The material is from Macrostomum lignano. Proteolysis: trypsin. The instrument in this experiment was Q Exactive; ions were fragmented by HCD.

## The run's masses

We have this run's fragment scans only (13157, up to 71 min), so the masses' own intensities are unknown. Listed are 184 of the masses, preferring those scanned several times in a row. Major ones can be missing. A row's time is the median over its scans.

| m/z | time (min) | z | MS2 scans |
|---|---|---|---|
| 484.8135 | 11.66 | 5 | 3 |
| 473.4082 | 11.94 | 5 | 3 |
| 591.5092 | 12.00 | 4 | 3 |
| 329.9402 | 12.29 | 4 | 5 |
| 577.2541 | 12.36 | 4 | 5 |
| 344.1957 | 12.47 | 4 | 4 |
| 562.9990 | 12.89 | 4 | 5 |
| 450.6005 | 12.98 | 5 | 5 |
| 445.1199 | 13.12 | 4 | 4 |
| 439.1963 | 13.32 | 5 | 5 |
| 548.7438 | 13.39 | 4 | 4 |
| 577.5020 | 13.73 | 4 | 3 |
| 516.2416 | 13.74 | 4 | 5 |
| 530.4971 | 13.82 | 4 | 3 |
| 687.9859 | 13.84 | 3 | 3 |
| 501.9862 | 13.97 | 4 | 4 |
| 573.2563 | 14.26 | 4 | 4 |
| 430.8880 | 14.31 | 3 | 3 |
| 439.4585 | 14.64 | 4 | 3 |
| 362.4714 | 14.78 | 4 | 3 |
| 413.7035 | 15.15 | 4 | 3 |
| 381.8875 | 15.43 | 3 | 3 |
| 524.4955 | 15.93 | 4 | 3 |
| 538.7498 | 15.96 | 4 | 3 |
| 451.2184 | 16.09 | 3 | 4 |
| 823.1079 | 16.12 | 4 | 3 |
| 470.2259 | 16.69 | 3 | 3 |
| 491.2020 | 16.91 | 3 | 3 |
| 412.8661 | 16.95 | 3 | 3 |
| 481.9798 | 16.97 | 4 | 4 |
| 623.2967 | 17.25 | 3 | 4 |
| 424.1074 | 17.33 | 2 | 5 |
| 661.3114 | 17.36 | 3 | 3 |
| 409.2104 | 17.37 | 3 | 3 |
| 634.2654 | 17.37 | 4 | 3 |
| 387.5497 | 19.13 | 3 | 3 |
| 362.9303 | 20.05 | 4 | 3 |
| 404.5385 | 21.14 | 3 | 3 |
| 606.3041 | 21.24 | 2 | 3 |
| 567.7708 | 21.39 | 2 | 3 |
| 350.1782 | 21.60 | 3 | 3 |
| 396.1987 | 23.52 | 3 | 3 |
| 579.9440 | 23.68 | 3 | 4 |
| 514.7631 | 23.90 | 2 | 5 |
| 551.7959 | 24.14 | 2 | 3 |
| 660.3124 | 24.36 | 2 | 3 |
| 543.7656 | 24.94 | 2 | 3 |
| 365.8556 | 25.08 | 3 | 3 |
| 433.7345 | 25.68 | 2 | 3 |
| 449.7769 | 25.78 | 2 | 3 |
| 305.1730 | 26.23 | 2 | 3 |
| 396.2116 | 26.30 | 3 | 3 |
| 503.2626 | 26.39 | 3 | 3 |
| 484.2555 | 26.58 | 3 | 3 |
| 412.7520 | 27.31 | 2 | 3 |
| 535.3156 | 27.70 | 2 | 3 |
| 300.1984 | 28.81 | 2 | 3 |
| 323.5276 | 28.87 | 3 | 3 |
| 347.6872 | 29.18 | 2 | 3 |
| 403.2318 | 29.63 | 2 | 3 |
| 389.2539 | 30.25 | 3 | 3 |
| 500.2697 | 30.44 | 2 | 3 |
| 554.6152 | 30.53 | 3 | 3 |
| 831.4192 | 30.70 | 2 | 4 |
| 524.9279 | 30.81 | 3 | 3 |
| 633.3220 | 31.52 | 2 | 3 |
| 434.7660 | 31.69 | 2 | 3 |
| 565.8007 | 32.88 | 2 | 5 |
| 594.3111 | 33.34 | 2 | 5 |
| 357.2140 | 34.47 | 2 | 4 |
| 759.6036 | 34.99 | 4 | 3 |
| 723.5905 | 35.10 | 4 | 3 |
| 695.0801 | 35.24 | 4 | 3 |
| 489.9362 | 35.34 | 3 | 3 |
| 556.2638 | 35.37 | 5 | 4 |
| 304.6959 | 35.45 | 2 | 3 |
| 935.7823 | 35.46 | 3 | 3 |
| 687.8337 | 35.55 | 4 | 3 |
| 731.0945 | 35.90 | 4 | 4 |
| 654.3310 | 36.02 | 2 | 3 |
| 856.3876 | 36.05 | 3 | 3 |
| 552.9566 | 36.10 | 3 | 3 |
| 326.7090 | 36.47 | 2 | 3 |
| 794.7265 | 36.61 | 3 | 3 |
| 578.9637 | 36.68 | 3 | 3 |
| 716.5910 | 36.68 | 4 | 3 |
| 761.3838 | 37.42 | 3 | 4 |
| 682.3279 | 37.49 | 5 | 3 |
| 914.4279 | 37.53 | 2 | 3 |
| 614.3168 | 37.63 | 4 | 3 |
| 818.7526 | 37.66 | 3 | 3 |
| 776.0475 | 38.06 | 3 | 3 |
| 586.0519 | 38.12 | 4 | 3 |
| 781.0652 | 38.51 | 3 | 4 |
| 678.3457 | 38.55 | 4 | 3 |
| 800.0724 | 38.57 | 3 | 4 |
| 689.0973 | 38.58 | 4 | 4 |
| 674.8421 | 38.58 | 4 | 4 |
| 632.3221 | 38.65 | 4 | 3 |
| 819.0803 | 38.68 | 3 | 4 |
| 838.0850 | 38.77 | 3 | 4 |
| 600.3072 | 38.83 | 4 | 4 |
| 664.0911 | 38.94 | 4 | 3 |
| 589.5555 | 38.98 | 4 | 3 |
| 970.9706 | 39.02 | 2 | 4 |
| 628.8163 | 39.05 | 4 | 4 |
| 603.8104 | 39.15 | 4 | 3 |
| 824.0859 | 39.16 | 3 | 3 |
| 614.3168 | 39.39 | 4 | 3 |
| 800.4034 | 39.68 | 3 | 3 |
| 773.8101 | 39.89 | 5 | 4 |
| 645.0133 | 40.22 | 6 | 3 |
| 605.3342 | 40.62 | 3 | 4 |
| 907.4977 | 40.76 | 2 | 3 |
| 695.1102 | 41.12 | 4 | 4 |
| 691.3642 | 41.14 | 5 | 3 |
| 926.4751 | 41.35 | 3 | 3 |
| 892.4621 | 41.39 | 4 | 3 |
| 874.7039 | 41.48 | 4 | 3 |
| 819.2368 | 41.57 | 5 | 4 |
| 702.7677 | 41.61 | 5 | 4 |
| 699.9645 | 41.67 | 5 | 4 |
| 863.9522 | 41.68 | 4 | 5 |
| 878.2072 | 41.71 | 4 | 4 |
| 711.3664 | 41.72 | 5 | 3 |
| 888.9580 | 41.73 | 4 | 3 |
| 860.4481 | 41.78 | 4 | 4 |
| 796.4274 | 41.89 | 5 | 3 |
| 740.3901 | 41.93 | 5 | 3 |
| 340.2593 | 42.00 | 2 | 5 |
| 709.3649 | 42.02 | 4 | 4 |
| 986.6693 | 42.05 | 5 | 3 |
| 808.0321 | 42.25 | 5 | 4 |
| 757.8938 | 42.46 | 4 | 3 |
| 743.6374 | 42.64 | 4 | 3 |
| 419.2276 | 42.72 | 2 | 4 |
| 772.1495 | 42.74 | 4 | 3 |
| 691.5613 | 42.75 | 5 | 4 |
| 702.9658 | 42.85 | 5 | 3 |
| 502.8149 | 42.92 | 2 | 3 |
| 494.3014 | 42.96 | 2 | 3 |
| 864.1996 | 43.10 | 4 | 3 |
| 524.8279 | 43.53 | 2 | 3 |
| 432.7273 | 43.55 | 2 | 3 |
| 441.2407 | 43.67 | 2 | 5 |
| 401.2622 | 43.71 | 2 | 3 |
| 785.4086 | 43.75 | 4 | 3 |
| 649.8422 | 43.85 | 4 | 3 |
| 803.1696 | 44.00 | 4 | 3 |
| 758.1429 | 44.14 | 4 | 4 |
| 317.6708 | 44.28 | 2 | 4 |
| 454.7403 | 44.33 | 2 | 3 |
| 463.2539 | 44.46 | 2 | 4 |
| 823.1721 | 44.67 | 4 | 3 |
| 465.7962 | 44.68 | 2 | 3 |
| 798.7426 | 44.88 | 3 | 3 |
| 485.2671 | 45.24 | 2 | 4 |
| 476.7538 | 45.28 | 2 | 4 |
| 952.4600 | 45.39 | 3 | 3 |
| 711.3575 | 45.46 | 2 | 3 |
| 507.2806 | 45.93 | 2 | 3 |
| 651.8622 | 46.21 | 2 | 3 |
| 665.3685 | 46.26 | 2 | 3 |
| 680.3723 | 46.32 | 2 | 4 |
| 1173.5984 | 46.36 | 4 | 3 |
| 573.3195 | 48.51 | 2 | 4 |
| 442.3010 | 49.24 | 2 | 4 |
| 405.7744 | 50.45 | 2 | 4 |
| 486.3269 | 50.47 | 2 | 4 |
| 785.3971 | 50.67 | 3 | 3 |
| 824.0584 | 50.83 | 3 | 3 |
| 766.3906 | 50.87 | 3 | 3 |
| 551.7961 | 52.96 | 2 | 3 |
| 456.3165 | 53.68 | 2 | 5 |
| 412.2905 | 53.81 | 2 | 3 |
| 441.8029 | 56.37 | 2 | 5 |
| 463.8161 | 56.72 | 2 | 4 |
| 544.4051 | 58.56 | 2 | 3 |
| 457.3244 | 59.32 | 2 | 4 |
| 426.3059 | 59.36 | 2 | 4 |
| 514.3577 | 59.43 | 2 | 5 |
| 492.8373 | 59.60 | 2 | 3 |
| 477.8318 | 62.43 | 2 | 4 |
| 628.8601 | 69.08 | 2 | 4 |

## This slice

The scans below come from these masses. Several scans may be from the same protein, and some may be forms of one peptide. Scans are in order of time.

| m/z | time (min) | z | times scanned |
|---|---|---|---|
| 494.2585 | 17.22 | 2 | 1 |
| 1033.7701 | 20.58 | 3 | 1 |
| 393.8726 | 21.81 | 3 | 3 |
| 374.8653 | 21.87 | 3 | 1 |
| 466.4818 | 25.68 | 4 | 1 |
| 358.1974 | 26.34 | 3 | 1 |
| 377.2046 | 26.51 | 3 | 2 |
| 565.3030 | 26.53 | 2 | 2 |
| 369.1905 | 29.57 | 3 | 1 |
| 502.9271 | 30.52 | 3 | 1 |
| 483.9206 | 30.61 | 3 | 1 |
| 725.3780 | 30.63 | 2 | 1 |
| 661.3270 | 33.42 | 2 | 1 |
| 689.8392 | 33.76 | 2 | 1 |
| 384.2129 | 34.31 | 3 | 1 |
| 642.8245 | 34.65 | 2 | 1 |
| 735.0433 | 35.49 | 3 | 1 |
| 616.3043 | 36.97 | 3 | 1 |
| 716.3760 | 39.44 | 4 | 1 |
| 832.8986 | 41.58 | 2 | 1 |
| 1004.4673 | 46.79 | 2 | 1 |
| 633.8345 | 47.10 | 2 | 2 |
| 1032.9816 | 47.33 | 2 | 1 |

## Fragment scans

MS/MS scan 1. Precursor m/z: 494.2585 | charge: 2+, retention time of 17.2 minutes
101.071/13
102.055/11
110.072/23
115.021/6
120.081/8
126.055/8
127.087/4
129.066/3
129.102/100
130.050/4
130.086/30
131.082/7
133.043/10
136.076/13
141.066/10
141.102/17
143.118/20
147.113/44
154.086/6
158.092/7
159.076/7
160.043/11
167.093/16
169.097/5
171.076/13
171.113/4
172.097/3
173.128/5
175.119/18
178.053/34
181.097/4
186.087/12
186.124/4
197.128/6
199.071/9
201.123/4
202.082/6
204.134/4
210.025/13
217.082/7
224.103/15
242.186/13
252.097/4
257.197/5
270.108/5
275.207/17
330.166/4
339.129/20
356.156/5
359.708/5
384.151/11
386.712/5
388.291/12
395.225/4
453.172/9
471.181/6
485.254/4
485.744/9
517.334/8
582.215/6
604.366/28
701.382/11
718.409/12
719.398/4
What each peak is: 147.113 = y1; 275.207 = y2; 388.291 = y3; 517.334 = y4; 604.366 = y5; 718.409 = y6; 359.708 = y6++; 395.225 = y7++; 199.071 = b2; 270.108 = b3; 384.151 = b4; 471.181 = b5; 129.102 = y1-H2O; 130.086 = y1-NH3; 257.197 = y2-H2O; 701.382 = y6-NH3; 386.712 = y7-NH3++; 252.097 = b3-H2O; 453.172 = b5-H2O; 582.215 = b6-H2O; 171.076 = a2; 356.156 = a4; 485.254 = parent-H2O++; 485.744 = parent-NH3++; 330.166 = internal SEL; 101.071 = immonium Q; 102.055 = immonium E
Peptide: (pyro)-QSANSELKK
ID confidence: almost certain
Could also be: nothing close

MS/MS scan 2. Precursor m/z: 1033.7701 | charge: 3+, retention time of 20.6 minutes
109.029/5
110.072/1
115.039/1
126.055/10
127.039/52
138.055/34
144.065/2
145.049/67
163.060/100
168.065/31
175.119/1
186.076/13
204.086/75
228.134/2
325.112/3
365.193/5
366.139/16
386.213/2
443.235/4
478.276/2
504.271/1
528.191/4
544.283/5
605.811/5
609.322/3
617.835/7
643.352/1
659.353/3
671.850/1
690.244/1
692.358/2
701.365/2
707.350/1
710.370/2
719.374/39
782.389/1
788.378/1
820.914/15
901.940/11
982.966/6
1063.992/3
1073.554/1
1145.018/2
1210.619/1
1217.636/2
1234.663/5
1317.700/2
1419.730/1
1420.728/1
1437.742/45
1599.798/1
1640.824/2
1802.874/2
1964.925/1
What each peak is: 175.119 = y1; 386.213 = y3; 443.235 = y4; 544.283 = y5; 643.352 = y6; 504.271 = y9++; 228.134 = b2; 365.193 = b3; 478.276 = b4; 138.055 = HexNAc fragment; 144.065 = HexNAc fragment; 168.065 = HexNAc-2H2O; 186.076 = HexNAc-H2O; 204.086 = HexNAc; 366.139 = HexHexNAc; 528.191 = Hex2HexNAc; 617.835 = Y0++; 719.374 = Y1++; 820.914 = Y2++; 901.940 = Y3++; 982.966 = Y4++; 1063.992 = Y5++; 1234.663 = Y0; 1437.742 = Y1; 1640.824 = Y2; 1802.874 = Y3; 1964.925 = Y4; 110.072 = immonium H
Peptide: VQHLN(HexNAc2Hex9)VTGPNR
ID confidence: highly likely
Could also be: nothing close

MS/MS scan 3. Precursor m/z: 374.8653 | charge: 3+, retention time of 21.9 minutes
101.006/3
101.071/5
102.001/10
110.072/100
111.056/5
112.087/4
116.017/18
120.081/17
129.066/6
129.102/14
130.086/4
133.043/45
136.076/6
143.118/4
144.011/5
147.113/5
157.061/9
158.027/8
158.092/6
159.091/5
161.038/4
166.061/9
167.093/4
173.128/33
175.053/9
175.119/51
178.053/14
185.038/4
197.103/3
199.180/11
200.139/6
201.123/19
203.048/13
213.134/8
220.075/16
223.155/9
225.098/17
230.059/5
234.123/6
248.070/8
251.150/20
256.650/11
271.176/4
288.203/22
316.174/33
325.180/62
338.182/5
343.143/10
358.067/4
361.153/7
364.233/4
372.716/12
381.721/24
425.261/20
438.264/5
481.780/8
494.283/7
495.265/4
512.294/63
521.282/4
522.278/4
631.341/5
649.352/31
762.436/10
What each peak is: 175.119 = y1; 288.203 = y2; 425.261 = y3; 213.134 = y3++; 512.294 = y4; 256.650 = y4++; 649.352 = y5; 325.180 = y5++; 762.436 = y6; 381.721 = y6++; 438.264 = y7++; 481.780 = y8++; 248.070 = b2; 361.153 = b3; 158.092 = y1-NH3; 271.176 = y2-NH3; 494.283 = y4-H2O; 495.265 = y4-NH3; 631.341 = y5-H2O; 316.174 = y5-H2O++; 372.716 = y6-H2O++; 230.059 = b2-H2O; 343.143 = b3-H2O; 133.043 = a1; 220.075 = a2; 173.128 = internal SL-CO; 197.103 = internal HS-CO; 201.123 = internal SL; 223.155 = internal LH-CO; 225.098 = internal HS; 251.150 = internal LH; 338.182 = internal LHS; 364.233 = internal LLH; 110.072 = immonium H; 112.087 = immonium R-NH3
Peptide: C(cam)SLLHSHIR
ID confidence: almost certain
Could also be: nothing close

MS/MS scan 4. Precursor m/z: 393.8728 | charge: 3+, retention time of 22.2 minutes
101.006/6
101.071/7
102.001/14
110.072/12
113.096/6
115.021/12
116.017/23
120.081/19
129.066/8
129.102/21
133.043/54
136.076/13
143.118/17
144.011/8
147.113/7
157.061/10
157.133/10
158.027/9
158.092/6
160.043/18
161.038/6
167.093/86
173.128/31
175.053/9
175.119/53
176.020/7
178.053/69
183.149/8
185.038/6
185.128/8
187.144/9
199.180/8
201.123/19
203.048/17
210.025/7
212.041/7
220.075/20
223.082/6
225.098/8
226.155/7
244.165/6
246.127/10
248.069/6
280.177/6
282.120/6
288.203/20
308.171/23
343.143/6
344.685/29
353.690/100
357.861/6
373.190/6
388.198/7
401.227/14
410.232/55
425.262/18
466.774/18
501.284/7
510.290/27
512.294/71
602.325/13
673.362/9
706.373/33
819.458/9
Compared with scan 3, the neutral mass is about 57.02 Da heavier. Shared peaks include scan 3's b2, y1, y2, y3 and y4. Shifted by that mass, divided by the ion's charge: that scan's y5 to 706.373, y5++ to 353.690, y6 to 819.458, y6++ to 410.232, y7++ to 466.774.
What each peak is: 175.119 = y1; 288.203 = y2; 425.262 = y3; 512.294 = y4; 706.373 = y5; 353.690 = y5++; 819.458 = y6; 410.232 = y6++; 466.774 = y7++; 510.290 = y8++; 248.069 = b2; 158.092 = y1-NH3; 344.685 = y5-H2O++; 401.227 = y6-H2O++; 501.284 = y8-H2O++; 343.143 = b3-H2O; 133.043 = a1; 220.075 = a2; 388.198 = parent-NH3+++; 173.128 = internal SL-CO; 201.123 = internal SL; 225.098 = internal SH; 280.177 = internal LH(cam)-CO; 282.120 = internal H(cam)S; 308.171 = internal LH(cam); 110.072 = immonium H
Peptide: C(cam)SLLH(cam)SHIR
ID confidence: highly likely
Could also be: nothing close

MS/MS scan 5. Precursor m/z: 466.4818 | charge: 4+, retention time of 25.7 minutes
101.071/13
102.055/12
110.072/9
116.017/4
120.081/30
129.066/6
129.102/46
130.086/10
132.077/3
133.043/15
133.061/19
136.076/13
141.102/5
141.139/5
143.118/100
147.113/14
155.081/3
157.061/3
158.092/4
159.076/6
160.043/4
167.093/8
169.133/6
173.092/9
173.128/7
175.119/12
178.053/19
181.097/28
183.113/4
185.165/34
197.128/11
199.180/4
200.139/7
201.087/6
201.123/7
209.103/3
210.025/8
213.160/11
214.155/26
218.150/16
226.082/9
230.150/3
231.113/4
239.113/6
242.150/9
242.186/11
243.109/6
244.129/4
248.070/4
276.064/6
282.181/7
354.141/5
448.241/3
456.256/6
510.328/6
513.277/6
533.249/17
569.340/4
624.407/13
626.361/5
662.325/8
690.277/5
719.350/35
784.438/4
What each peak is: no assignments
Peptide: not identified

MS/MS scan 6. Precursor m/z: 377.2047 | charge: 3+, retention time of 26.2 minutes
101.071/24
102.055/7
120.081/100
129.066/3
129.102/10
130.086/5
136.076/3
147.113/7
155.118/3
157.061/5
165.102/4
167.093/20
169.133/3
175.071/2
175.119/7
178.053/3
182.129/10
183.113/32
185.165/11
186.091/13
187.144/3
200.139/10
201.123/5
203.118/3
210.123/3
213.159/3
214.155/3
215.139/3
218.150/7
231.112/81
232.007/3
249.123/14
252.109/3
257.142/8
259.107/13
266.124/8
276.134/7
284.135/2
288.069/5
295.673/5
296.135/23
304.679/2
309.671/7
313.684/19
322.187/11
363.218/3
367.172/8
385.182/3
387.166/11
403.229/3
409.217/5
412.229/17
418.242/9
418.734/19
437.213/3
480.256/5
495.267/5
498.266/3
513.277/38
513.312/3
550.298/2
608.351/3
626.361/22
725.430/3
What each peak is: 147.113 = y1; 218.150 = y2; 412.229 = y3; 513.277 = y4; 257.142 = y4++; 626.361 = y5; 313.684 = y5++; 725.430 = y6; 363.218 = y6++; 129.102 = y1-H2O; 130.086 = y1-NH3; 200.139 = y2-H2O; 201.123 = y2-NH3; 495.267 = y4-H2O; 608.351 = y5-H2O; 304.679 = y5-H2O++; 418.242 = y7-H2O++; 418.734 = y7-NH3++; 259.107 = b2-H2O; 387.166 = b3-H2O; 102.055 = a1; 249.123 = a2; 185.165 = internal VL-CO; 187.144 = internal LT-CO; 213.159 = internal VL; 215.139 = internal LT; 266.124 = internal H(cam)A; 276.134 = internal FQ; 296.135 = internal TH(cam); 367.172 = internal TH(cam)A; 409.217 = internal LTH(cam); 480.256 = internal LTH(cam)A; 101.071 = immonium Q; 120.081 = immonium F
Peptide: EFQVLTH(cam)AK
ID confidence: highly likely
Could also be: nothing close

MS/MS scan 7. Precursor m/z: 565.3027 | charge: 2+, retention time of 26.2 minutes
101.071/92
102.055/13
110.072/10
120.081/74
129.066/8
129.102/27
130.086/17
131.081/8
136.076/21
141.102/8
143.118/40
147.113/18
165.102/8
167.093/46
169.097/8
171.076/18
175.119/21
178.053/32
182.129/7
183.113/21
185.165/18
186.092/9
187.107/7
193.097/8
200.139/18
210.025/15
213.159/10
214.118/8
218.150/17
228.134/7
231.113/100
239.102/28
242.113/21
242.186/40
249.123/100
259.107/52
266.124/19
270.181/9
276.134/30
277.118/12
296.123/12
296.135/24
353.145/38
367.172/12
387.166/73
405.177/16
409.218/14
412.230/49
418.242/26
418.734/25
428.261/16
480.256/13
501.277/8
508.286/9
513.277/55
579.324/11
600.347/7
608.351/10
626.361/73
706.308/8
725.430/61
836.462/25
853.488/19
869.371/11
Same neutral mass as scan 6, in a different charge state and at about the same time. Recurring here: scan 6's y1, y2, y3, y4, y5 and y6.
What each peak is: 147.113 = y1; 218.150 = y2; 412.230 = y3; 513.277 = y4; 626.361 = y5; 725.430 = y6; 853.488 = y7; 277.118 = b2; 405.177 = b3; 129.102 = y1-H2O; 130.086 = y1-NH3; 200.139 = y2-H2O; 608.351 = y5-H2O; 836.462 = y7-NH3; 418.242 = y7-H2O++; 418.734 = y7-NH3++; 259.107 = b2-H2O; 387.166 = b3-H2O; 102.055 = a1; 249.123 = a2; 185.165 = internal VL-CO; 213.159 = internal VL; 228.134 = internal QV; 266.124 = internal H(cam)A; 276.134 = internal FQ; 296.135 = internal TH(cam); 367.172 = internal TH(cam)A; 409.218 = internal LTH(cam); 480.256 = internal LTH(cam)A; 508.286 = internal VLTH(cam); 101.071 = immonium Q; 110.072 = immonium H; 120.081 = immonium F
Peptide: EFQVLTH(cam)AK
ID confidence: highly likely
Could also be: nothing close

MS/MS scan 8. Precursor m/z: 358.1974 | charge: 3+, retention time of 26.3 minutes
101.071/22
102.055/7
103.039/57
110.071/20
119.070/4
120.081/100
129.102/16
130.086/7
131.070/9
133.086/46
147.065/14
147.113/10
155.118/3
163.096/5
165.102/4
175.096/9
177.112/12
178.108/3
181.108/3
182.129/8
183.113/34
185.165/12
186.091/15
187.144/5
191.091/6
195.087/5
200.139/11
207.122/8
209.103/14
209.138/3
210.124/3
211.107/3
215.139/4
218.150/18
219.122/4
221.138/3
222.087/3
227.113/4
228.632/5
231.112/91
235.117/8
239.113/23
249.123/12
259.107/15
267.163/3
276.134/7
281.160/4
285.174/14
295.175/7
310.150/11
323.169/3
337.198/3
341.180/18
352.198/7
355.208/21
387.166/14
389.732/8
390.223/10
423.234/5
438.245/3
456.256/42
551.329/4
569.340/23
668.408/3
Compared with scan 7, the neutral mass is about 57.02 Da lighter. Recurring here: that scan's y1 and y2. Shifted by that mass: scan 7's y3 to 355.208, y4 to 456.256, y5 to 569.340, y6 to 668.408.
What each peak is: 147.113 = y1; 218.150 = y2; 355.208 = y3; 178.108 = y3++; 456.256 = y4; 228.632 = y4++; 569.340 = y5; 285.174 = y5++; 668.408 = y6; 129.102 = y1-H2O; 130.086 = y1-NH3; 200.139 = y2-H2O; 337.198 = y3-H2O; 438.245 = y4-H2O; 551.329 = y5-H2O; 389.732 = y7-H2O++; 390.223 = y7-NH3++; 259.107 = b2-H2O; 387.166 = b3-H2O; 102.055 = a1; 249.123 = a2; 352.198 = parent-H2O+++; 310.150 = internal THA; 423.234 = internal LTHA; 101.071 = immonium Q; 110.071 = immonium H; 120.081 = immonium F
Peptide: EFQVLTHAK
ID confidence: almost certain
Could also be: nothing close

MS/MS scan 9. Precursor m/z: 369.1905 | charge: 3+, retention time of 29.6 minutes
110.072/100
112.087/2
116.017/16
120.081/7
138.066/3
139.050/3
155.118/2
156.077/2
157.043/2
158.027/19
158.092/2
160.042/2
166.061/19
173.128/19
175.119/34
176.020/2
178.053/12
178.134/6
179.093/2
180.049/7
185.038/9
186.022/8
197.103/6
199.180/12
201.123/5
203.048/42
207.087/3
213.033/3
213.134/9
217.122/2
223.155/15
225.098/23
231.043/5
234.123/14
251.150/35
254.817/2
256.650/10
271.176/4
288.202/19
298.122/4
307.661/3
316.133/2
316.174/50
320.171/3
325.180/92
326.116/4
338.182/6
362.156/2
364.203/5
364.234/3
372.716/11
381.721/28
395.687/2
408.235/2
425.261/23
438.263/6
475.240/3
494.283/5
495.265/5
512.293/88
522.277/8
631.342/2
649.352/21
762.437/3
Against scan 3, the neutral mass is about 17.02 Da lighter. The peaks in common include scan 3's y3++, y4, y4++, y5, y5++, y6, y6++ and y7++. Moved by the same mass: that scan's b2 to 231.043.
What each peak is: 175.119 = y1; 288.202 = y2; 425.261 = y3; 213.134 = y3++; 512.293 = y4; 256.650 = y4++; 649.352 = y5; 325.180 = y5++; 762.437 = y6; 381.721 = y6++; 254.817 = y6+++; 438.263 = y7++; 231.043 = b2; 158.092 = y1-NH3; 271.176 = y2-NH3; 408.235 = y3-NH3; 494.283 = y4-H2O; 495.265 = y4-NH3; 631.342 = y5-H2O; 316.174 = y5-H2O++; 372.716 = y6-H2O++; 213.033 = b2-H2O; 326.116 = b3-H2O; 116.017 = a1; 203.048 = a2; 316.133 = a3; 173.128 = internal SL-CO; 197.103 = internal HS-CO; 201.123 = internal SL; 207.087 = internal HS-H2O; 223.155 = internal LH-CO; 225.098 = internal HS; 251.150 = internal LH; 320.171 = internal LHS-H2O; 338.182 = internal LHS; 362.156 = internal HSH; 364.234 = internal LLH; 475.240 = internal LHSH; 110.072 = immonium H; 112.087 = immonium R-NH3
Peptide: C(pyrocam)SLLHSHIR
ID confidence: more likely than not
Could also be: nothing close

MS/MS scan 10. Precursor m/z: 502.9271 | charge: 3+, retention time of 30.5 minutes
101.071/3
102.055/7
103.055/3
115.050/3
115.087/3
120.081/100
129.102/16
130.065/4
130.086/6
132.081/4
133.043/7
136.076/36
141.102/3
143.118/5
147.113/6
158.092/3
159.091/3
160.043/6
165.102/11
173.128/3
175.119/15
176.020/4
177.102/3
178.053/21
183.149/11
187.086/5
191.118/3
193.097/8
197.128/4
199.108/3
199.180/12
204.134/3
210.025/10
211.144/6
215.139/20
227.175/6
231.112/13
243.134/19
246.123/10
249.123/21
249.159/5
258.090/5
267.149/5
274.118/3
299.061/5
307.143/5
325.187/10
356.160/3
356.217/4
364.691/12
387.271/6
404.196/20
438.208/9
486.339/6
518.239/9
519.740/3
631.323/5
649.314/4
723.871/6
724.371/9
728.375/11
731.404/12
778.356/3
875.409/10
What each peak is: 147.113 = y1; 649.314 = y5; 778.356 = y6; 875.409 = y7; 438.208 = y7++; 519.740 = y8++; 243.134 = b2; 356.217 = b3; 129.102 = y1-H2O; 130.086 = y1-NH3; 215.139 = a2; 102.055 = immonium E; 136.076 = immonium Y
Peptide: LEIIYPEDDSK(cam)K
ID confidence: less likely
Could also be: LEIIYPED(cam)DSKK, less likely; LEIIYPEDD(cam)SKK, less likely
Localization is not certain.

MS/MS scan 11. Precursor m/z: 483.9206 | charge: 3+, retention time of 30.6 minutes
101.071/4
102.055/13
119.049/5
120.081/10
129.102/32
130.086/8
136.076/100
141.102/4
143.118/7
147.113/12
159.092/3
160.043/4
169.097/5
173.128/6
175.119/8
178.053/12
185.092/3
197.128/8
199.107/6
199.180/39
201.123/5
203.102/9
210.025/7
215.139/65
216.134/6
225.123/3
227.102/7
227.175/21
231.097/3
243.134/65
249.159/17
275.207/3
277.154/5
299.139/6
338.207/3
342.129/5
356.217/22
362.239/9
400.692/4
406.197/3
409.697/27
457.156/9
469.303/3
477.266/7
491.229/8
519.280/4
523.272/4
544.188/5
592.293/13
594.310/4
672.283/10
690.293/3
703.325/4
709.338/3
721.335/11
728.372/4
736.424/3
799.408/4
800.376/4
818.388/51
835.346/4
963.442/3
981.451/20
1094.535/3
What each peak is: 147.113 = y1; 275.207 = y2; 362.239 = y3; 477.266 = y4; 592.293 = y5; 721.335 = y6; 818.388 = y7; 409.697 = y7++; 981.451 = y8; 491.229 = y8++; 1094.535 = y9; 243.134 = b2; 356.217 = b3; 469.303 = b4; 129.102 = y1-H2O; 130.086 = y1-NH3; 703.325 = y6-H2O; 800.376 = y7-H2O; 400.692 = y7-H2O++; 963.442 = y8-H2O; 225.123 = b2-H2O; 338.207 = b3-H2O; 215.139 = a2; 199.107 = internal PE-CO; 199.180 = internal II-CO; 216.134 = internal SK; 227.102 = internal PE; 227.175 = internal II; 249.159 = internal IY-CO; 277.154 = internal IY; 342.129 = internal PED; 457.156 = internal PEDD; 519.280 = internal EIIY; 544.188 = internal PEDDS; 672.283 = internal PEDDSK; 102.055 = immonium E; 136.076 = immonium Y
Peptide: LEIIYPEDDSKK
ID confidence: almost certain
Could also be: nothing close

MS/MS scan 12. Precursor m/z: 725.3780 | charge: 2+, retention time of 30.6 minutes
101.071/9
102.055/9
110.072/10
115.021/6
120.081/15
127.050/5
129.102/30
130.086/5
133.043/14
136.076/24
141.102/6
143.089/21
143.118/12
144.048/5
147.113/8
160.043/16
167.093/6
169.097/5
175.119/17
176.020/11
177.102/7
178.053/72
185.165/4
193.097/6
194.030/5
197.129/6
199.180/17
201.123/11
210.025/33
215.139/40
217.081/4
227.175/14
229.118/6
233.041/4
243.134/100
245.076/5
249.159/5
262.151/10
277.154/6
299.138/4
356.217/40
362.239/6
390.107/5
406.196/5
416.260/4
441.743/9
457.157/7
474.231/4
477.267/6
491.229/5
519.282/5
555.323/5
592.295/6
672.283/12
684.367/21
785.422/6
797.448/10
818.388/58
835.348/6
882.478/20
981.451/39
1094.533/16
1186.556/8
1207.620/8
Same neutral mass as scan 11, in a different charge state and at about the same time. Recurring here: that scan's y1, y3, y4, y5, y7, y8, y8++ and y9.
What each peak is: 147.113 = y1; 362.239 = y3; 477.267 = y4; 592.295 = y5; 818.388 = y7; 981.451 = y8; 491.229 = y8++; 1094.533 = y9; 1207.620 = y10; 243.134 = b2; 356.217 = b3; 129.102 = y1-H2O; 130.086 = y1-NH3; 215.139 = a2; 457.157 = internal PEDD; 519.282 = internal EIIY; 672.283 = internal PEDDSK; 102.055 = immonium E; 136.076 = immonium Y
Peptide: LEIIYPEDDSKK
ID confidence: almost certain
Could also be: nothing close

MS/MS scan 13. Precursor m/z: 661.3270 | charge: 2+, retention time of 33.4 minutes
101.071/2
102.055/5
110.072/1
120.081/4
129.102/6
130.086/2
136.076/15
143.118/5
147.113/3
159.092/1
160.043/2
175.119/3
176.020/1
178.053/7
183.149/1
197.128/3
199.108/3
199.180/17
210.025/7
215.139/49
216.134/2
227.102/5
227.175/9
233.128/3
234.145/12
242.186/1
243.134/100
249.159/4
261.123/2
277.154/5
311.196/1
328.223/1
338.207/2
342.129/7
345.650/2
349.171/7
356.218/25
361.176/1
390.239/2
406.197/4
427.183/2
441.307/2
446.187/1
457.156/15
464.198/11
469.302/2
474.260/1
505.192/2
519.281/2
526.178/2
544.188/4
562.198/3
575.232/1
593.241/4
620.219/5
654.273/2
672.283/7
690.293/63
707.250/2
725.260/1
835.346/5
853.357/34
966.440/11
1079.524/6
Compared with scan 11, the neutral mass is about 128.10 Da lighter. The peaks in common include that scan's b2, b3, b4 and y1. Moved by the same mass: scan 11's y3 to 234.145 (y2 here), y4 to 349.171 (y3 here), y5 to 464.198 (y4 here), y6 to 593.241 (y5 here), y7 to 690.293 (y6 here).
What each peak is: 147.113 = y1; 234.145 = y2; 349.171 = y3; 464.198 = y4; 593.241 = y5; 690.293 = y6; 345.650 = y6++; 853.357 = y7; 427.183 = y7++; 966.440 = y8; 1079.524 = y9; 243.134 = b2; 356.218 = b3; 469.302 = b4; 129.102 = y1-H2O; 130.086 = y1-NH3; 216.134 = y2-H2O; 446.187 = y4-H2O; 575.232 = y5-H2O; 672.283 = y6-H2O; 835.346 = y7-H2O; 338.207 = b3-H2O; 215.139 = a2; 328.223 = a3; 441.307 = a4; 199.108 = internal PE-CO; 199.180 = internal II-CO; 227.102 = internal PE; 227.175 = internal II; 233.128 = internal YP-CO; 249.159 = internal IY-CO; 261.123 = internal YP; 277.154 = internal IY; 342.129 = internal PED; 390.239 = internal IIY; 457.156 = internal PEDD; 505.192 = internal YPED; 519.281 = internal EIIY; 544.188 = internal PEDDS; 102.055 = immonium E; 136.076 = immonium Y
Peptide: LEIIYPEDDSK
ID confidence: almost certain
Could also be: nothing close

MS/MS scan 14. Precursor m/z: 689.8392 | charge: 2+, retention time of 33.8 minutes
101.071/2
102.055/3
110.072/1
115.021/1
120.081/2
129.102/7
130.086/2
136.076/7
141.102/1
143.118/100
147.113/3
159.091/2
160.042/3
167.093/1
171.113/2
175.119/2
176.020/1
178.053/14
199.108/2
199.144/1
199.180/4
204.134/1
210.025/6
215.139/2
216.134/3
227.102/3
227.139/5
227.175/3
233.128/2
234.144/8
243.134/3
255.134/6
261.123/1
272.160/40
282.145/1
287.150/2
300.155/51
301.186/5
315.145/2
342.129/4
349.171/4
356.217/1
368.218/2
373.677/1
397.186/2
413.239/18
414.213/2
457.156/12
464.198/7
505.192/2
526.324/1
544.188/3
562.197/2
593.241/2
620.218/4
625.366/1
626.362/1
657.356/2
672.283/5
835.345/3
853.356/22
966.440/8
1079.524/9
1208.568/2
Relative to scan 13, this peptide measures about 57.02 Da heavier. Shared peaks include scan 13's y1, y2, y3, y4, y5, y7, y8 and y9. Moved by the same mass: scan 13's b2 to 300.155, b3 to 413.239, b4 to 526.324.
What each peak is: 147.113 = y1; 234.144 = y2; 349.171 = y3; 464.198 = y4; 593.241 = y5; 853.356 = y7; 966.440 = y8; 1079.524 = y9; 1208.568 = y10; 171.113 = b1; 300.155 = b2; 413.239 = b3; 526.324 = b4; 129.102 = y1-H2O; 130.086 = y1-NH3; 216.134 = y2-H2O; 672.283 = y6-H2O; 835.345 = y7-H2O; 282.145 = b2-H2O; 143.118 = a1; 272.160 = a2; 199.108 = internal PE-CO; 199.180 = internal II-CO; 215.139 = internal EI-CO; 227.102 = internal PE; 227.175 = internal II; 233.128 = internal YP-CO; 243.134 = internal EI; 261.123 = internal YP; 342.129 = internal PED; 356.217 = internal EII; 457.156 = internal PEDD; 505.192 = internal YPED; 544.188 = internal PEDDS; 102.055 = immonium E; 136.076 = immonium Y
Peptide: (cam)-LEIIYPEDDSK
ID confidence: highly likely
Could also be: nothing close

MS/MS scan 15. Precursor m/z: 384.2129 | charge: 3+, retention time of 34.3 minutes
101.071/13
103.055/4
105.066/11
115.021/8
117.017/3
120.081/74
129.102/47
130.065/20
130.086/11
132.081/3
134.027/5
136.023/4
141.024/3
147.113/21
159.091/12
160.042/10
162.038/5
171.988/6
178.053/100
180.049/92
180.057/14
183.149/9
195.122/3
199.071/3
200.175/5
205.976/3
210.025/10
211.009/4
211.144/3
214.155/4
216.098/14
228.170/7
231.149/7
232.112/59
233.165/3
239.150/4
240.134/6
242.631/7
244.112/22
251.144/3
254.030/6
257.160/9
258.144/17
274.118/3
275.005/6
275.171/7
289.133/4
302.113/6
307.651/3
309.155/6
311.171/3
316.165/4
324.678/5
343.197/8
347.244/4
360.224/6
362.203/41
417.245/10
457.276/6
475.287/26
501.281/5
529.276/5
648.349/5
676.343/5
What each peak is: 147.113 = y1; 275.171 = y2; 362.203 = y3; 475.287 = y4; 228.170 = b2; 343.197 = b3; 529.276 = b4; 676.343 = b5; 129.102 = y1-H2O; 130.086 = y1-NH3; 257.160 = y2-H2O; 258.144 = y2-NH3; 457.276 = y4-H2O; 211.144 = b2-NH3; 200.175 = a2; 501.281 = a4; 648.349 = a5; 101.071 = immonium Q; 120.081 = immonium F; 159.091 = immonium W
Peptide: KVDWFLSQK
ID confidence: almost certain
Could also be: nothing close

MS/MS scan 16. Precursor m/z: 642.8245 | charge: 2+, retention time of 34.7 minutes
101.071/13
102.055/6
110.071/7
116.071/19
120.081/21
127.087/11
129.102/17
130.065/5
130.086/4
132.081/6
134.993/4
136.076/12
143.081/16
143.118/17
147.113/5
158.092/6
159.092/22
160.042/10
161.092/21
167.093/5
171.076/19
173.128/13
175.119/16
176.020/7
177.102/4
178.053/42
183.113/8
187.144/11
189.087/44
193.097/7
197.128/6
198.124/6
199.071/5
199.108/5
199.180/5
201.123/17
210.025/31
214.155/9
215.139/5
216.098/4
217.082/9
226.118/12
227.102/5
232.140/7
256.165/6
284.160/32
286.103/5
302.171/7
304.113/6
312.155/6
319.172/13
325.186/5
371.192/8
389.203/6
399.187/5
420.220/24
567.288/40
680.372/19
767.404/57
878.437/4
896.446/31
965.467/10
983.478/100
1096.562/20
What each peak is: 175.119 = y1; 232.140 = y2; 319.172 = y3; 420.220 = y4; 567.288 = y5; 680.372 = y6; 767.404 = y7; 896.446 = y8; 983.478 = y9; 1096.562 = y10; 189.087 = b2; 302.171 = b3; 389.203 = b4; 158.092 = y1-NH3; 878.437 = y8-H2O; 965.467 = y9-H2O; 171.076 = b2-H2O; 284.160 = b3-H2O; 371.192 = b4-H2O; 161.092 = a2; 173.128 = internal IS-CO; 183.113 = internal IS-H2O; 187.144 = internal TI-CO; 197.128 = internal TI-H2O; 199.071 = internal SE-H2O; 201.123 = internal IS; 215.139 = internal TI; 217.082 = internal SE; 286.103 = internal SES-H2O; 304.113 = internal SES; 102.055 = immonium E; 120.081 = immonium F
Peptide: STISESLFTSGR
ID confidence: almost certain
Could also be: nothing close

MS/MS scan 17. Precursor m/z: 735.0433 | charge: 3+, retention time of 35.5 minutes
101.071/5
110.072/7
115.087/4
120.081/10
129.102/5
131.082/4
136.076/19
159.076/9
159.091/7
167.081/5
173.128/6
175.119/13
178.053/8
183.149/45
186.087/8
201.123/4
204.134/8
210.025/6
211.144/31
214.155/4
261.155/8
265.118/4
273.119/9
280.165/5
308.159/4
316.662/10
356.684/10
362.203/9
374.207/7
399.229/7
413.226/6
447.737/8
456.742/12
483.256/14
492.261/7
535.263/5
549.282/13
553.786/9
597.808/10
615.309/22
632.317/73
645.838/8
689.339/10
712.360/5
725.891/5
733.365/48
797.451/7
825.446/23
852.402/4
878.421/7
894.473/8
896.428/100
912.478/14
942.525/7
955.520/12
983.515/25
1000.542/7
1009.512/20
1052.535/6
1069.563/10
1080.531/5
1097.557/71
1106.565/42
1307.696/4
What each peak is: 175.119 = y1; 535.263 = y4; 632.317 = y5; 316.662 = y5++; 733.365 = y6; 896.428 = y7; 1009.512 = y8; 1106.565 = y9; 553.786 = y9++; 201.123 = b2; 615.309 = b5; 308.159 = b5++; 712.360 = b6; 356.684 = b6++; 825.446 = b7; 413.226 = b7++; 912.478 = b8; 456.742 = b8++; 983.515 = b9; 492.261 = b9++; 1097.557 = b10; 549.282 = b10++; 597.808 = b11++; 1307.696 = b12; 878.421 = y7-H2O; 894.473 = b8-H2O; 447.737 = b8-H2O++; 483.256 = b9-H2O++; 1080.531 = b10-NH3; 645.838 = b12-NH3++; 173.128 = a2; 797.451 = a7; 955.520 = a9; 1069.563 = a10; 131.082 = internal SA-CO; 159.076 = internal SA; 183.149 = internal PL-CO; 186.087 = internal AN; 211.144 = internal PL; 265.118 = internal YT; 273.119 = internal SAN; 374.207 = internal PLY; 136.076 = immonium Y
Peptide: SIREEPLSANPLYTPSC(cam)LR
ID confidence: almost certain
Could also be: nothing close

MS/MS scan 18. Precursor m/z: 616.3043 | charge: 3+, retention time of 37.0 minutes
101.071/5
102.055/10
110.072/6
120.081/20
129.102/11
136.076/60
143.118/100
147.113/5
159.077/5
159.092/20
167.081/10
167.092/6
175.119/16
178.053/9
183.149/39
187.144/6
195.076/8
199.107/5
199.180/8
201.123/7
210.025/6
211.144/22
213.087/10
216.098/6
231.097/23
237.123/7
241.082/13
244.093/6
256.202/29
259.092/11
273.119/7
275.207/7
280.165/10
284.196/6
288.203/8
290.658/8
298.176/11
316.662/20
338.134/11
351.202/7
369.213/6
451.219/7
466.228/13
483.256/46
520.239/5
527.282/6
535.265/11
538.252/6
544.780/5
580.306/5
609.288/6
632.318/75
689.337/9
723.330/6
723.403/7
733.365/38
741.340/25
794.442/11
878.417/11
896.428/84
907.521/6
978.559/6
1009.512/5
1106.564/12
Relative to scan 17, the neutral mass is about 356.22 Da lighter. Shared peaks include scan 17's y1, y4, y5, y5++, y6, y7, y8 and y9. Moved by the same mass: scan 17's b5 to 259.092 (b2 here), b10 to 741.340 (b7 here).
What each peak is: 175.119 = y1; 288.203 = y2; 535.265 = y4; 632.318 = y5; 316.662 = y5++; 733.365 = y6; 896.428 = y7; 1009.512 = y8; 1106.564 = y9; 259.092 = b2; 741.340 = b7; 878.417 = y7-H2O; 544.780 = y9-H2O++; 241.082 = b2-H2O; 338.134 = b3-H2O; 451.219 = b4-H2O; 538.252 = b5-H2O; 609.288 = b6-H2O; 723.330 = b7-H2O; 102.055 = a1; 231.097 = a2; 159.077 = internal SA; 183.149 = internal PL-CO; 199.107 = internal TP; 201.123 = internal LS; 211.144 = internal PL; 273.119 = internal SAN; 280.165 = internal PLS-H2O; 298.176 = internal PLS; 369.213 = internal PLSA; 483.256 = internal PLSAN; 580.306 = internal PLSANP; 136.076 = immonium Y
Peptide: EEPLSANPLYTPSC(cam)LR
ID confidence: almost certain
Could also be: nothing close

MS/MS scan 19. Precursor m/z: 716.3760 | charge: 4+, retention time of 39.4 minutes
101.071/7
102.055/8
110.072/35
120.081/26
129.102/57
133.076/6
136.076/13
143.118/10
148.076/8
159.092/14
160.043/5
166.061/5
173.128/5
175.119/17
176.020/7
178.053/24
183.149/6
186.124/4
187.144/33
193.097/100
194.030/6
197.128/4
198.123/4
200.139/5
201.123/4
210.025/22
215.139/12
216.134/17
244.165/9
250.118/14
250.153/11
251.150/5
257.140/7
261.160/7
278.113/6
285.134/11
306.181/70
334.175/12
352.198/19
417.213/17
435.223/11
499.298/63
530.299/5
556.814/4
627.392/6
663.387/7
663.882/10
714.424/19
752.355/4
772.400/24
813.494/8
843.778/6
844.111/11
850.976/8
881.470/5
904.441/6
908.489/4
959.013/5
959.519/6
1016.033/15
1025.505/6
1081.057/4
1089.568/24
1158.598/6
What each peak is: 175.119 = y1; 499.298 = y4; 250.153 = y4++; 627.392 = y5; 714.424 = y6; 813.494 = y7; 850.976 = y15++; 908.489 = y16++; 959.013 = y17++; 1016.033 = y18++; 1089.568 = y19++; 772.400 = y20+++; 843.778 = y22+++; 881.470 = y23+++; 334.175 = b2; 435.223 = b3; 904.441 = b15++; 1025.505 = b17++; 1081.057 = y19-NH3++; 417.213 = b3-H2O; 530.299 = b4-H2O; 193.097 = a1; 306.181 = a2; 187.144 = internal IT-CO; 197.128 = internal IT-H2O; 198.123 = internal SK-H2O; 215.139 = internal IT; 216.134 = internal SK; 251.150 = internal IH; 257.140 = internal HF-CO; 285.134 = internal HF; 352.198 = internal TIH; 102.055 = immonium E; 110.072 = immonium H; 120.081 = immonium F; 136.076 = immonium Y; 844.111 = y22+++ M+1; 959.519 = y17++ M+1
Peptide: (cam)-YITIHFNTDSSRPFAIEVSKPINR
ID confidence: more likely than not
Could also be: nothing close

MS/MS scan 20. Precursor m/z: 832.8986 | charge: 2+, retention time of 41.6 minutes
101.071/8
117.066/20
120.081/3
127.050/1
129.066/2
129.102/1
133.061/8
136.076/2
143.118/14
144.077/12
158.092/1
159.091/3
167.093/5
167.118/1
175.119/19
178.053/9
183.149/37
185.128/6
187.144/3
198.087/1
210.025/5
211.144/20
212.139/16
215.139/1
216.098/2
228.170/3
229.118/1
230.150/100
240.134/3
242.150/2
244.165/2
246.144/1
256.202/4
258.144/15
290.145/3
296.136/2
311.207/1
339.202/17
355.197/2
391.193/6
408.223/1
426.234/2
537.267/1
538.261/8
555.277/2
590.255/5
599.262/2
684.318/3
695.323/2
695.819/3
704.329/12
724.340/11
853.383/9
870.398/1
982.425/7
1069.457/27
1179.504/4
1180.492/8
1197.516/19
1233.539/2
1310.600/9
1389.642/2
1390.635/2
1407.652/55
What each peak is: 175.119 = y1; 290.145 = y2; 391.193 = y3; 538.261 = y4; 724.340 = y5; 853.383 = y6; 982.425 = y7; 1069.457 = y8; 1197.516 = y9; 599.262 = y9++; 1310.600 = y10; 1407.652 = y11; 704.329 = y11++; 258.144 = b2; 355.197 = b3; 158.092 = y1-NH3; 1179.504 = y9-H2O; 1180.492 = y9-NH3; 590.255 = y9-H2O++; 1389.642 = y11-H2O; 1390.635 = y11-NH3; 695.323 = y11-H2O++; 695.819 = y11-NH3++; 240.134 = b2-H2O; 117.066 = a1; 230.150 = a2; 183.149 = internal LP-CO; 198.087 = internal QS-H2O; 211.144 = internal LP; 216.098 = internal QS; 242.150 = internal LQ; 339.202 = internal PLQ; 426.234 = internal PLQS; 555.277 = internal PLQSE; 684.318 = internal PLQSEE; 101.071 = immonium Q; 120.081 = immonium F; 159.091 = immonium W
Peptide: (cam)-SLPLQSEEWFTDR
ID confidence: about even
Could also be: nothing close

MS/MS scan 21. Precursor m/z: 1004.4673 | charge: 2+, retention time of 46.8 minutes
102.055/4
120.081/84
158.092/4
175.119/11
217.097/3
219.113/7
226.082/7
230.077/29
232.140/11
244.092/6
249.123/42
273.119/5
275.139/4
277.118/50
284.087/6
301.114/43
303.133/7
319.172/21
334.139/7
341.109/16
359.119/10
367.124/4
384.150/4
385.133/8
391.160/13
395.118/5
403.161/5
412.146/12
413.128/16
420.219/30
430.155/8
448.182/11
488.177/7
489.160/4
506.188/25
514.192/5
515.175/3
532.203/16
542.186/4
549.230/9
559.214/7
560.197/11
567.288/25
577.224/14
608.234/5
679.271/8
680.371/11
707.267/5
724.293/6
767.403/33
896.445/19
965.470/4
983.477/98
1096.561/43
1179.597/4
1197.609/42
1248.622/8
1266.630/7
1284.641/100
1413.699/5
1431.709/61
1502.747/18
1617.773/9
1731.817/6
Against scan 16, this peptide measures about 723.29 Da heavier. The peaks in common include scan 16's y3, y4, y5, y6, y7, y8, y9 and y10.
What each peak is: 175.119 = y1; 232.140 = y2; 319.172 = y3; 420.219 = y4; 567.288 = y5; 680.371 = y6; 767.403 = y7; 896.445 = y8; 983.477 = y9; 1096.561 = y10; 1197.609 = y11; 1284.641 = y12; 1431.709 = y13; 1502.747 = y14; 1617.773 = y15; 1731.817 = y16; 277.118 = b2; 391.160 = b3; 506.188 = b4; 577.224 = b5; 724.293 = b6; 158.092 = y1-NH3; 965.470 = y9-H2O; 1179.597 = y11-H2O; 1266.630 = y12-H2O; 1413.699 = y13-H2O; 488.177 = b4-H2O; 489.160 = b4-NH3; 559.214 = b5-H2O; 560.197 = b5-NH3; 707.267 = b6-NH3; 249.123 = a2; 549.230 = a5; 219.113 = internal AF; 226.082 = internal EN-H2O; 230.077 = internal ND; 244.092 = internal EN; 301.114 = internal NDA; 334.139 = internal DAF; 341.109 = internal END-H2O; 359.119 = internal END; 430.155 = internal ENDA; 448.182 = internal NDAF; 102.055 = immonium E; 120.081 = immonium F
Peptide: FENDAFSTISESLFTSGR
ID confidence: almost certain
Could also be: nothing close

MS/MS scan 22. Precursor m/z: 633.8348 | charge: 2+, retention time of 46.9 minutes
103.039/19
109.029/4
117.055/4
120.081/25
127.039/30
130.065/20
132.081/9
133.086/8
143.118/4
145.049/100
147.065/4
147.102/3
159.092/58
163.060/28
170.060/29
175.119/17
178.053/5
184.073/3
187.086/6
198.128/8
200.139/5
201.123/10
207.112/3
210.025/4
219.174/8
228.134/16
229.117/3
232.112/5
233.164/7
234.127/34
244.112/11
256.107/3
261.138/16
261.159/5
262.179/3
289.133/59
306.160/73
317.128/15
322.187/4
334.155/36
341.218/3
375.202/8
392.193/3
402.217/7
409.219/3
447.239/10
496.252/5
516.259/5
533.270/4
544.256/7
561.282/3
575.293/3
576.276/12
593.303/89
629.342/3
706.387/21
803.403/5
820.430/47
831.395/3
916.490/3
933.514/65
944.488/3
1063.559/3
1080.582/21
What each peak is: 175.119 = y1; 322.187 = y2; 409.219 = y3; 496.252 = y4; 593.303 = y5; 706.387 = y6; 820.430 = y7; 933.514 = y8; 1080.582 = y9; 334.155 = b2; 447.239 = b3; 561.282 = b4; 392.193 = y3-NH3; 575.293 = y5-H2O; 576.276 = y5-NH3; 803.403 = y7-NH3; 916.490 = y8-NH3; 1063.559 = y9-NH3; 544.256 = b4-NH3; 306.160 = a2; 200.139 = internal LN-CO; 228.134 = internal LN; 233.164 = internal FL-CO; 261.159 = internal FL; 341.218 = internal LNL; 375.202 = internal FLN; 120.081 = immonium F; 159.092 = immonium W
Peptide: WFLNLPSSFR
ID confidence: almost certain
Could also be: nothing close

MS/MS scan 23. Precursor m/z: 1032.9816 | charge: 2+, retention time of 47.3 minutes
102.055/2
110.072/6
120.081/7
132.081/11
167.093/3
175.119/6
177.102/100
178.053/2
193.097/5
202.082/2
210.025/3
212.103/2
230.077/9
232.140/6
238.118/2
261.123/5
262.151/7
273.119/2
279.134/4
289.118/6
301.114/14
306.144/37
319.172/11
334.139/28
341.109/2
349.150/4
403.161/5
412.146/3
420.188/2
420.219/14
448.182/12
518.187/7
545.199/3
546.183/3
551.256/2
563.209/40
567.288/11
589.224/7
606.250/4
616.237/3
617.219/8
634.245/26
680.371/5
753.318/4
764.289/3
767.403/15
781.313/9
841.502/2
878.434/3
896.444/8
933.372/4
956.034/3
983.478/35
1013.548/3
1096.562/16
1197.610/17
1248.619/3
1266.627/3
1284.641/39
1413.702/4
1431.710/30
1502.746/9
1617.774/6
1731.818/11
What each peak is: 175.119 = y1; 232.140 = y2; 319.172 = y3; 420.219 = y4; 567.288 = y5; 680.371 = y6; 767.403 = y7; 896.444 = y8; 983.478 = y9; 1096.562 = y10; 1197.610 = y11; 1284.641 = y12; 1431.710 = y13; 1502.746 = y14; 1617.774 = y15; 1731.818 = y16; 334.139 = b2; 448.182 = b3; 563.209 = b4; 634.245 = b5; 781.313 = b6; 878.434 = y8-H2O; 1266.627 = y12-H2O; 1413.702 = y13-H2O; 545.199 = b4-H2O; 546.183 = b4-NH3; 616.237 = b5-H2O; 617.219 = b5-NH3; 764.289 = b6-NH3; 177.102 = a1; 306.144 = a2; 420.188 = a3; 606.250 = a5; 753.318 = a6; 202.082 = internal ND-CO; 230.077 = internal ND; 301.114 = internal NDA; 102.055 = immonium E; 120.081 = immonium F
Peptide: (cam)-FENDAFSTISESLFTSGR
ID confidence: less likely
Could also be: FE(cam)NDAFSTISESLFTSGR, less likely
Localization is not certain.

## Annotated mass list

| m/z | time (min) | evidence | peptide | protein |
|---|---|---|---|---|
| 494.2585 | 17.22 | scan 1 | (pyro)-QSANSELKK | Vitellogenin domain-containing protein (A0A1I8JCU4) |
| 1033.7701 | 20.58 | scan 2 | VQHLN(HexNAc2Hex9)VTGPNR | Vitellogenin domain-containing protein (A0A1I8JCU4) |
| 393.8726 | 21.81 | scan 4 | C(cam)SLLH(cam)SHIR | Vitellogenin domain-containing protein (A0A1I8JCU4) |
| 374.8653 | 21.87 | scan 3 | C(cam)SLLHSHIR | Vitellogenin domain-containing protein (A0A1I8JCU4) |
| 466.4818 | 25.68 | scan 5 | no label | - |
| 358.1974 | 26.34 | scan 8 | EFQVLTHAK | Vitellogenin domain-containing protein (A0A1I8JCU4) |
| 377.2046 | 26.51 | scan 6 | EFQVLTH(cam)AK | Vitellogenin domain-containing protein (A0A1I8JCU4) |
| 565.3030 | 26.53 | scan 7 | EFQVLTH(cam)AK | Vitellogenin domain-containing protein (A0A1I8JCU4) |
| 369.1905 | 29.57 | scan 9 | C(pyrocam)SLLHSHIR (uncertain) | Vitellogenin domain-containing protein (A0A1I8JCU4), if the peptide is right |
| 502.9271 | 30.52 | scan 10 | LEIIYPEDDSK(cam)K (only a guess) | Vitellogenin domain-containing protein (A0A1I8JCU4), if the peptide is right |
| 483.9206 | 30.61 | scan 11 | LEIIYPEDDSKK | Vitellogenin domain-containing protein (A0A1I8JCU4) |
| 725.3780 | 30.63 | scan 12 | LEIIYPEDDSKK | Vitellogenin domain-containing protein (A0A1I8JCU4) |
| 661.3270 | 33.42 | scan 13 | LEIIYPEDDSK | Vitellogenin domain-containing protein (A0A1I8JCU4) |
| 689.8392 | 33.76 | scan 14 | (cam)-LEIIYPEDDSK | Vitellogenin domain-containing protein (A0A1I8JCU4) |
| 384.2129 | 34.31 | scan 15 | KVDWFLSQK | Vitellogenin domain-containing protein (A0A1I8JCU4) |
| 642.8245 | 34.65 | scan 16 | STISESLFTSGR | Vitellogenin domain-containing protein (A0A1I8JCU4) |
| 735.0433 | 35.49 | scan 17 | SIREEPLSANPLYTPSC(cam)LR | Vitellogenin domain-containing protein (A0A1I8JCU4) |
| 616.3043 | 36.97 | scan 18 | EEPLSANPLYTPSC(cam)LR | Vitellogenin domain-containing protein (A0A1I8JCU4) |
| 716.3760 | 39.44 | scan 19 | (cam)-YITIHFNTDSSRPFAIEVSKPINR (uncertain) | Vitellogenin domain-containing protein (A0A1I8JCU4), if the peptide is right |
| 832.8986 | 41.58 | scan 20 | (cam)-SLPLQSEEWFTDR (uncertain) | Vitellogenin domain-containing protein (A0A1I8JCU4), if the peptide is right |
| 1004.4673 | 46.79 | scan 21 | FENDAFSTISESLFTSGR | Vitellogenin domain-containing protein (A0A1I8JCU4) |
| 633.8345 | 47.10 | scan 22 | WFLNLPSSFR | Vitellogenin domain-containing protein (A0A1I8JCU4) |
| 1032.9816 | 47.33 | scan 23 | (cam)-FENDAFSTISESLFTSGR (only a guess) | Vitellogenin domain-containing protein (A0A1I8JCU4), if the peptide is right |

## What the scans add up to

- Scans 1, 2, 3, 4, 6, 7, 8, 11, 12, 13, 14, 15, 16, 17, 18, 21 and 22: 12 peptides of Vitellogenin domain-containing protein (A0A1I8JCU4). These scans cover residues 1030-1047, 1133-1144, 1192-1201, 1259-1267, 1296-1314, 1332-1340, 1386-1396, 1433-1441 and 1476-1484 of its 2081 residues. Scans 9, 10, 19, 20 and 23 may belong here too.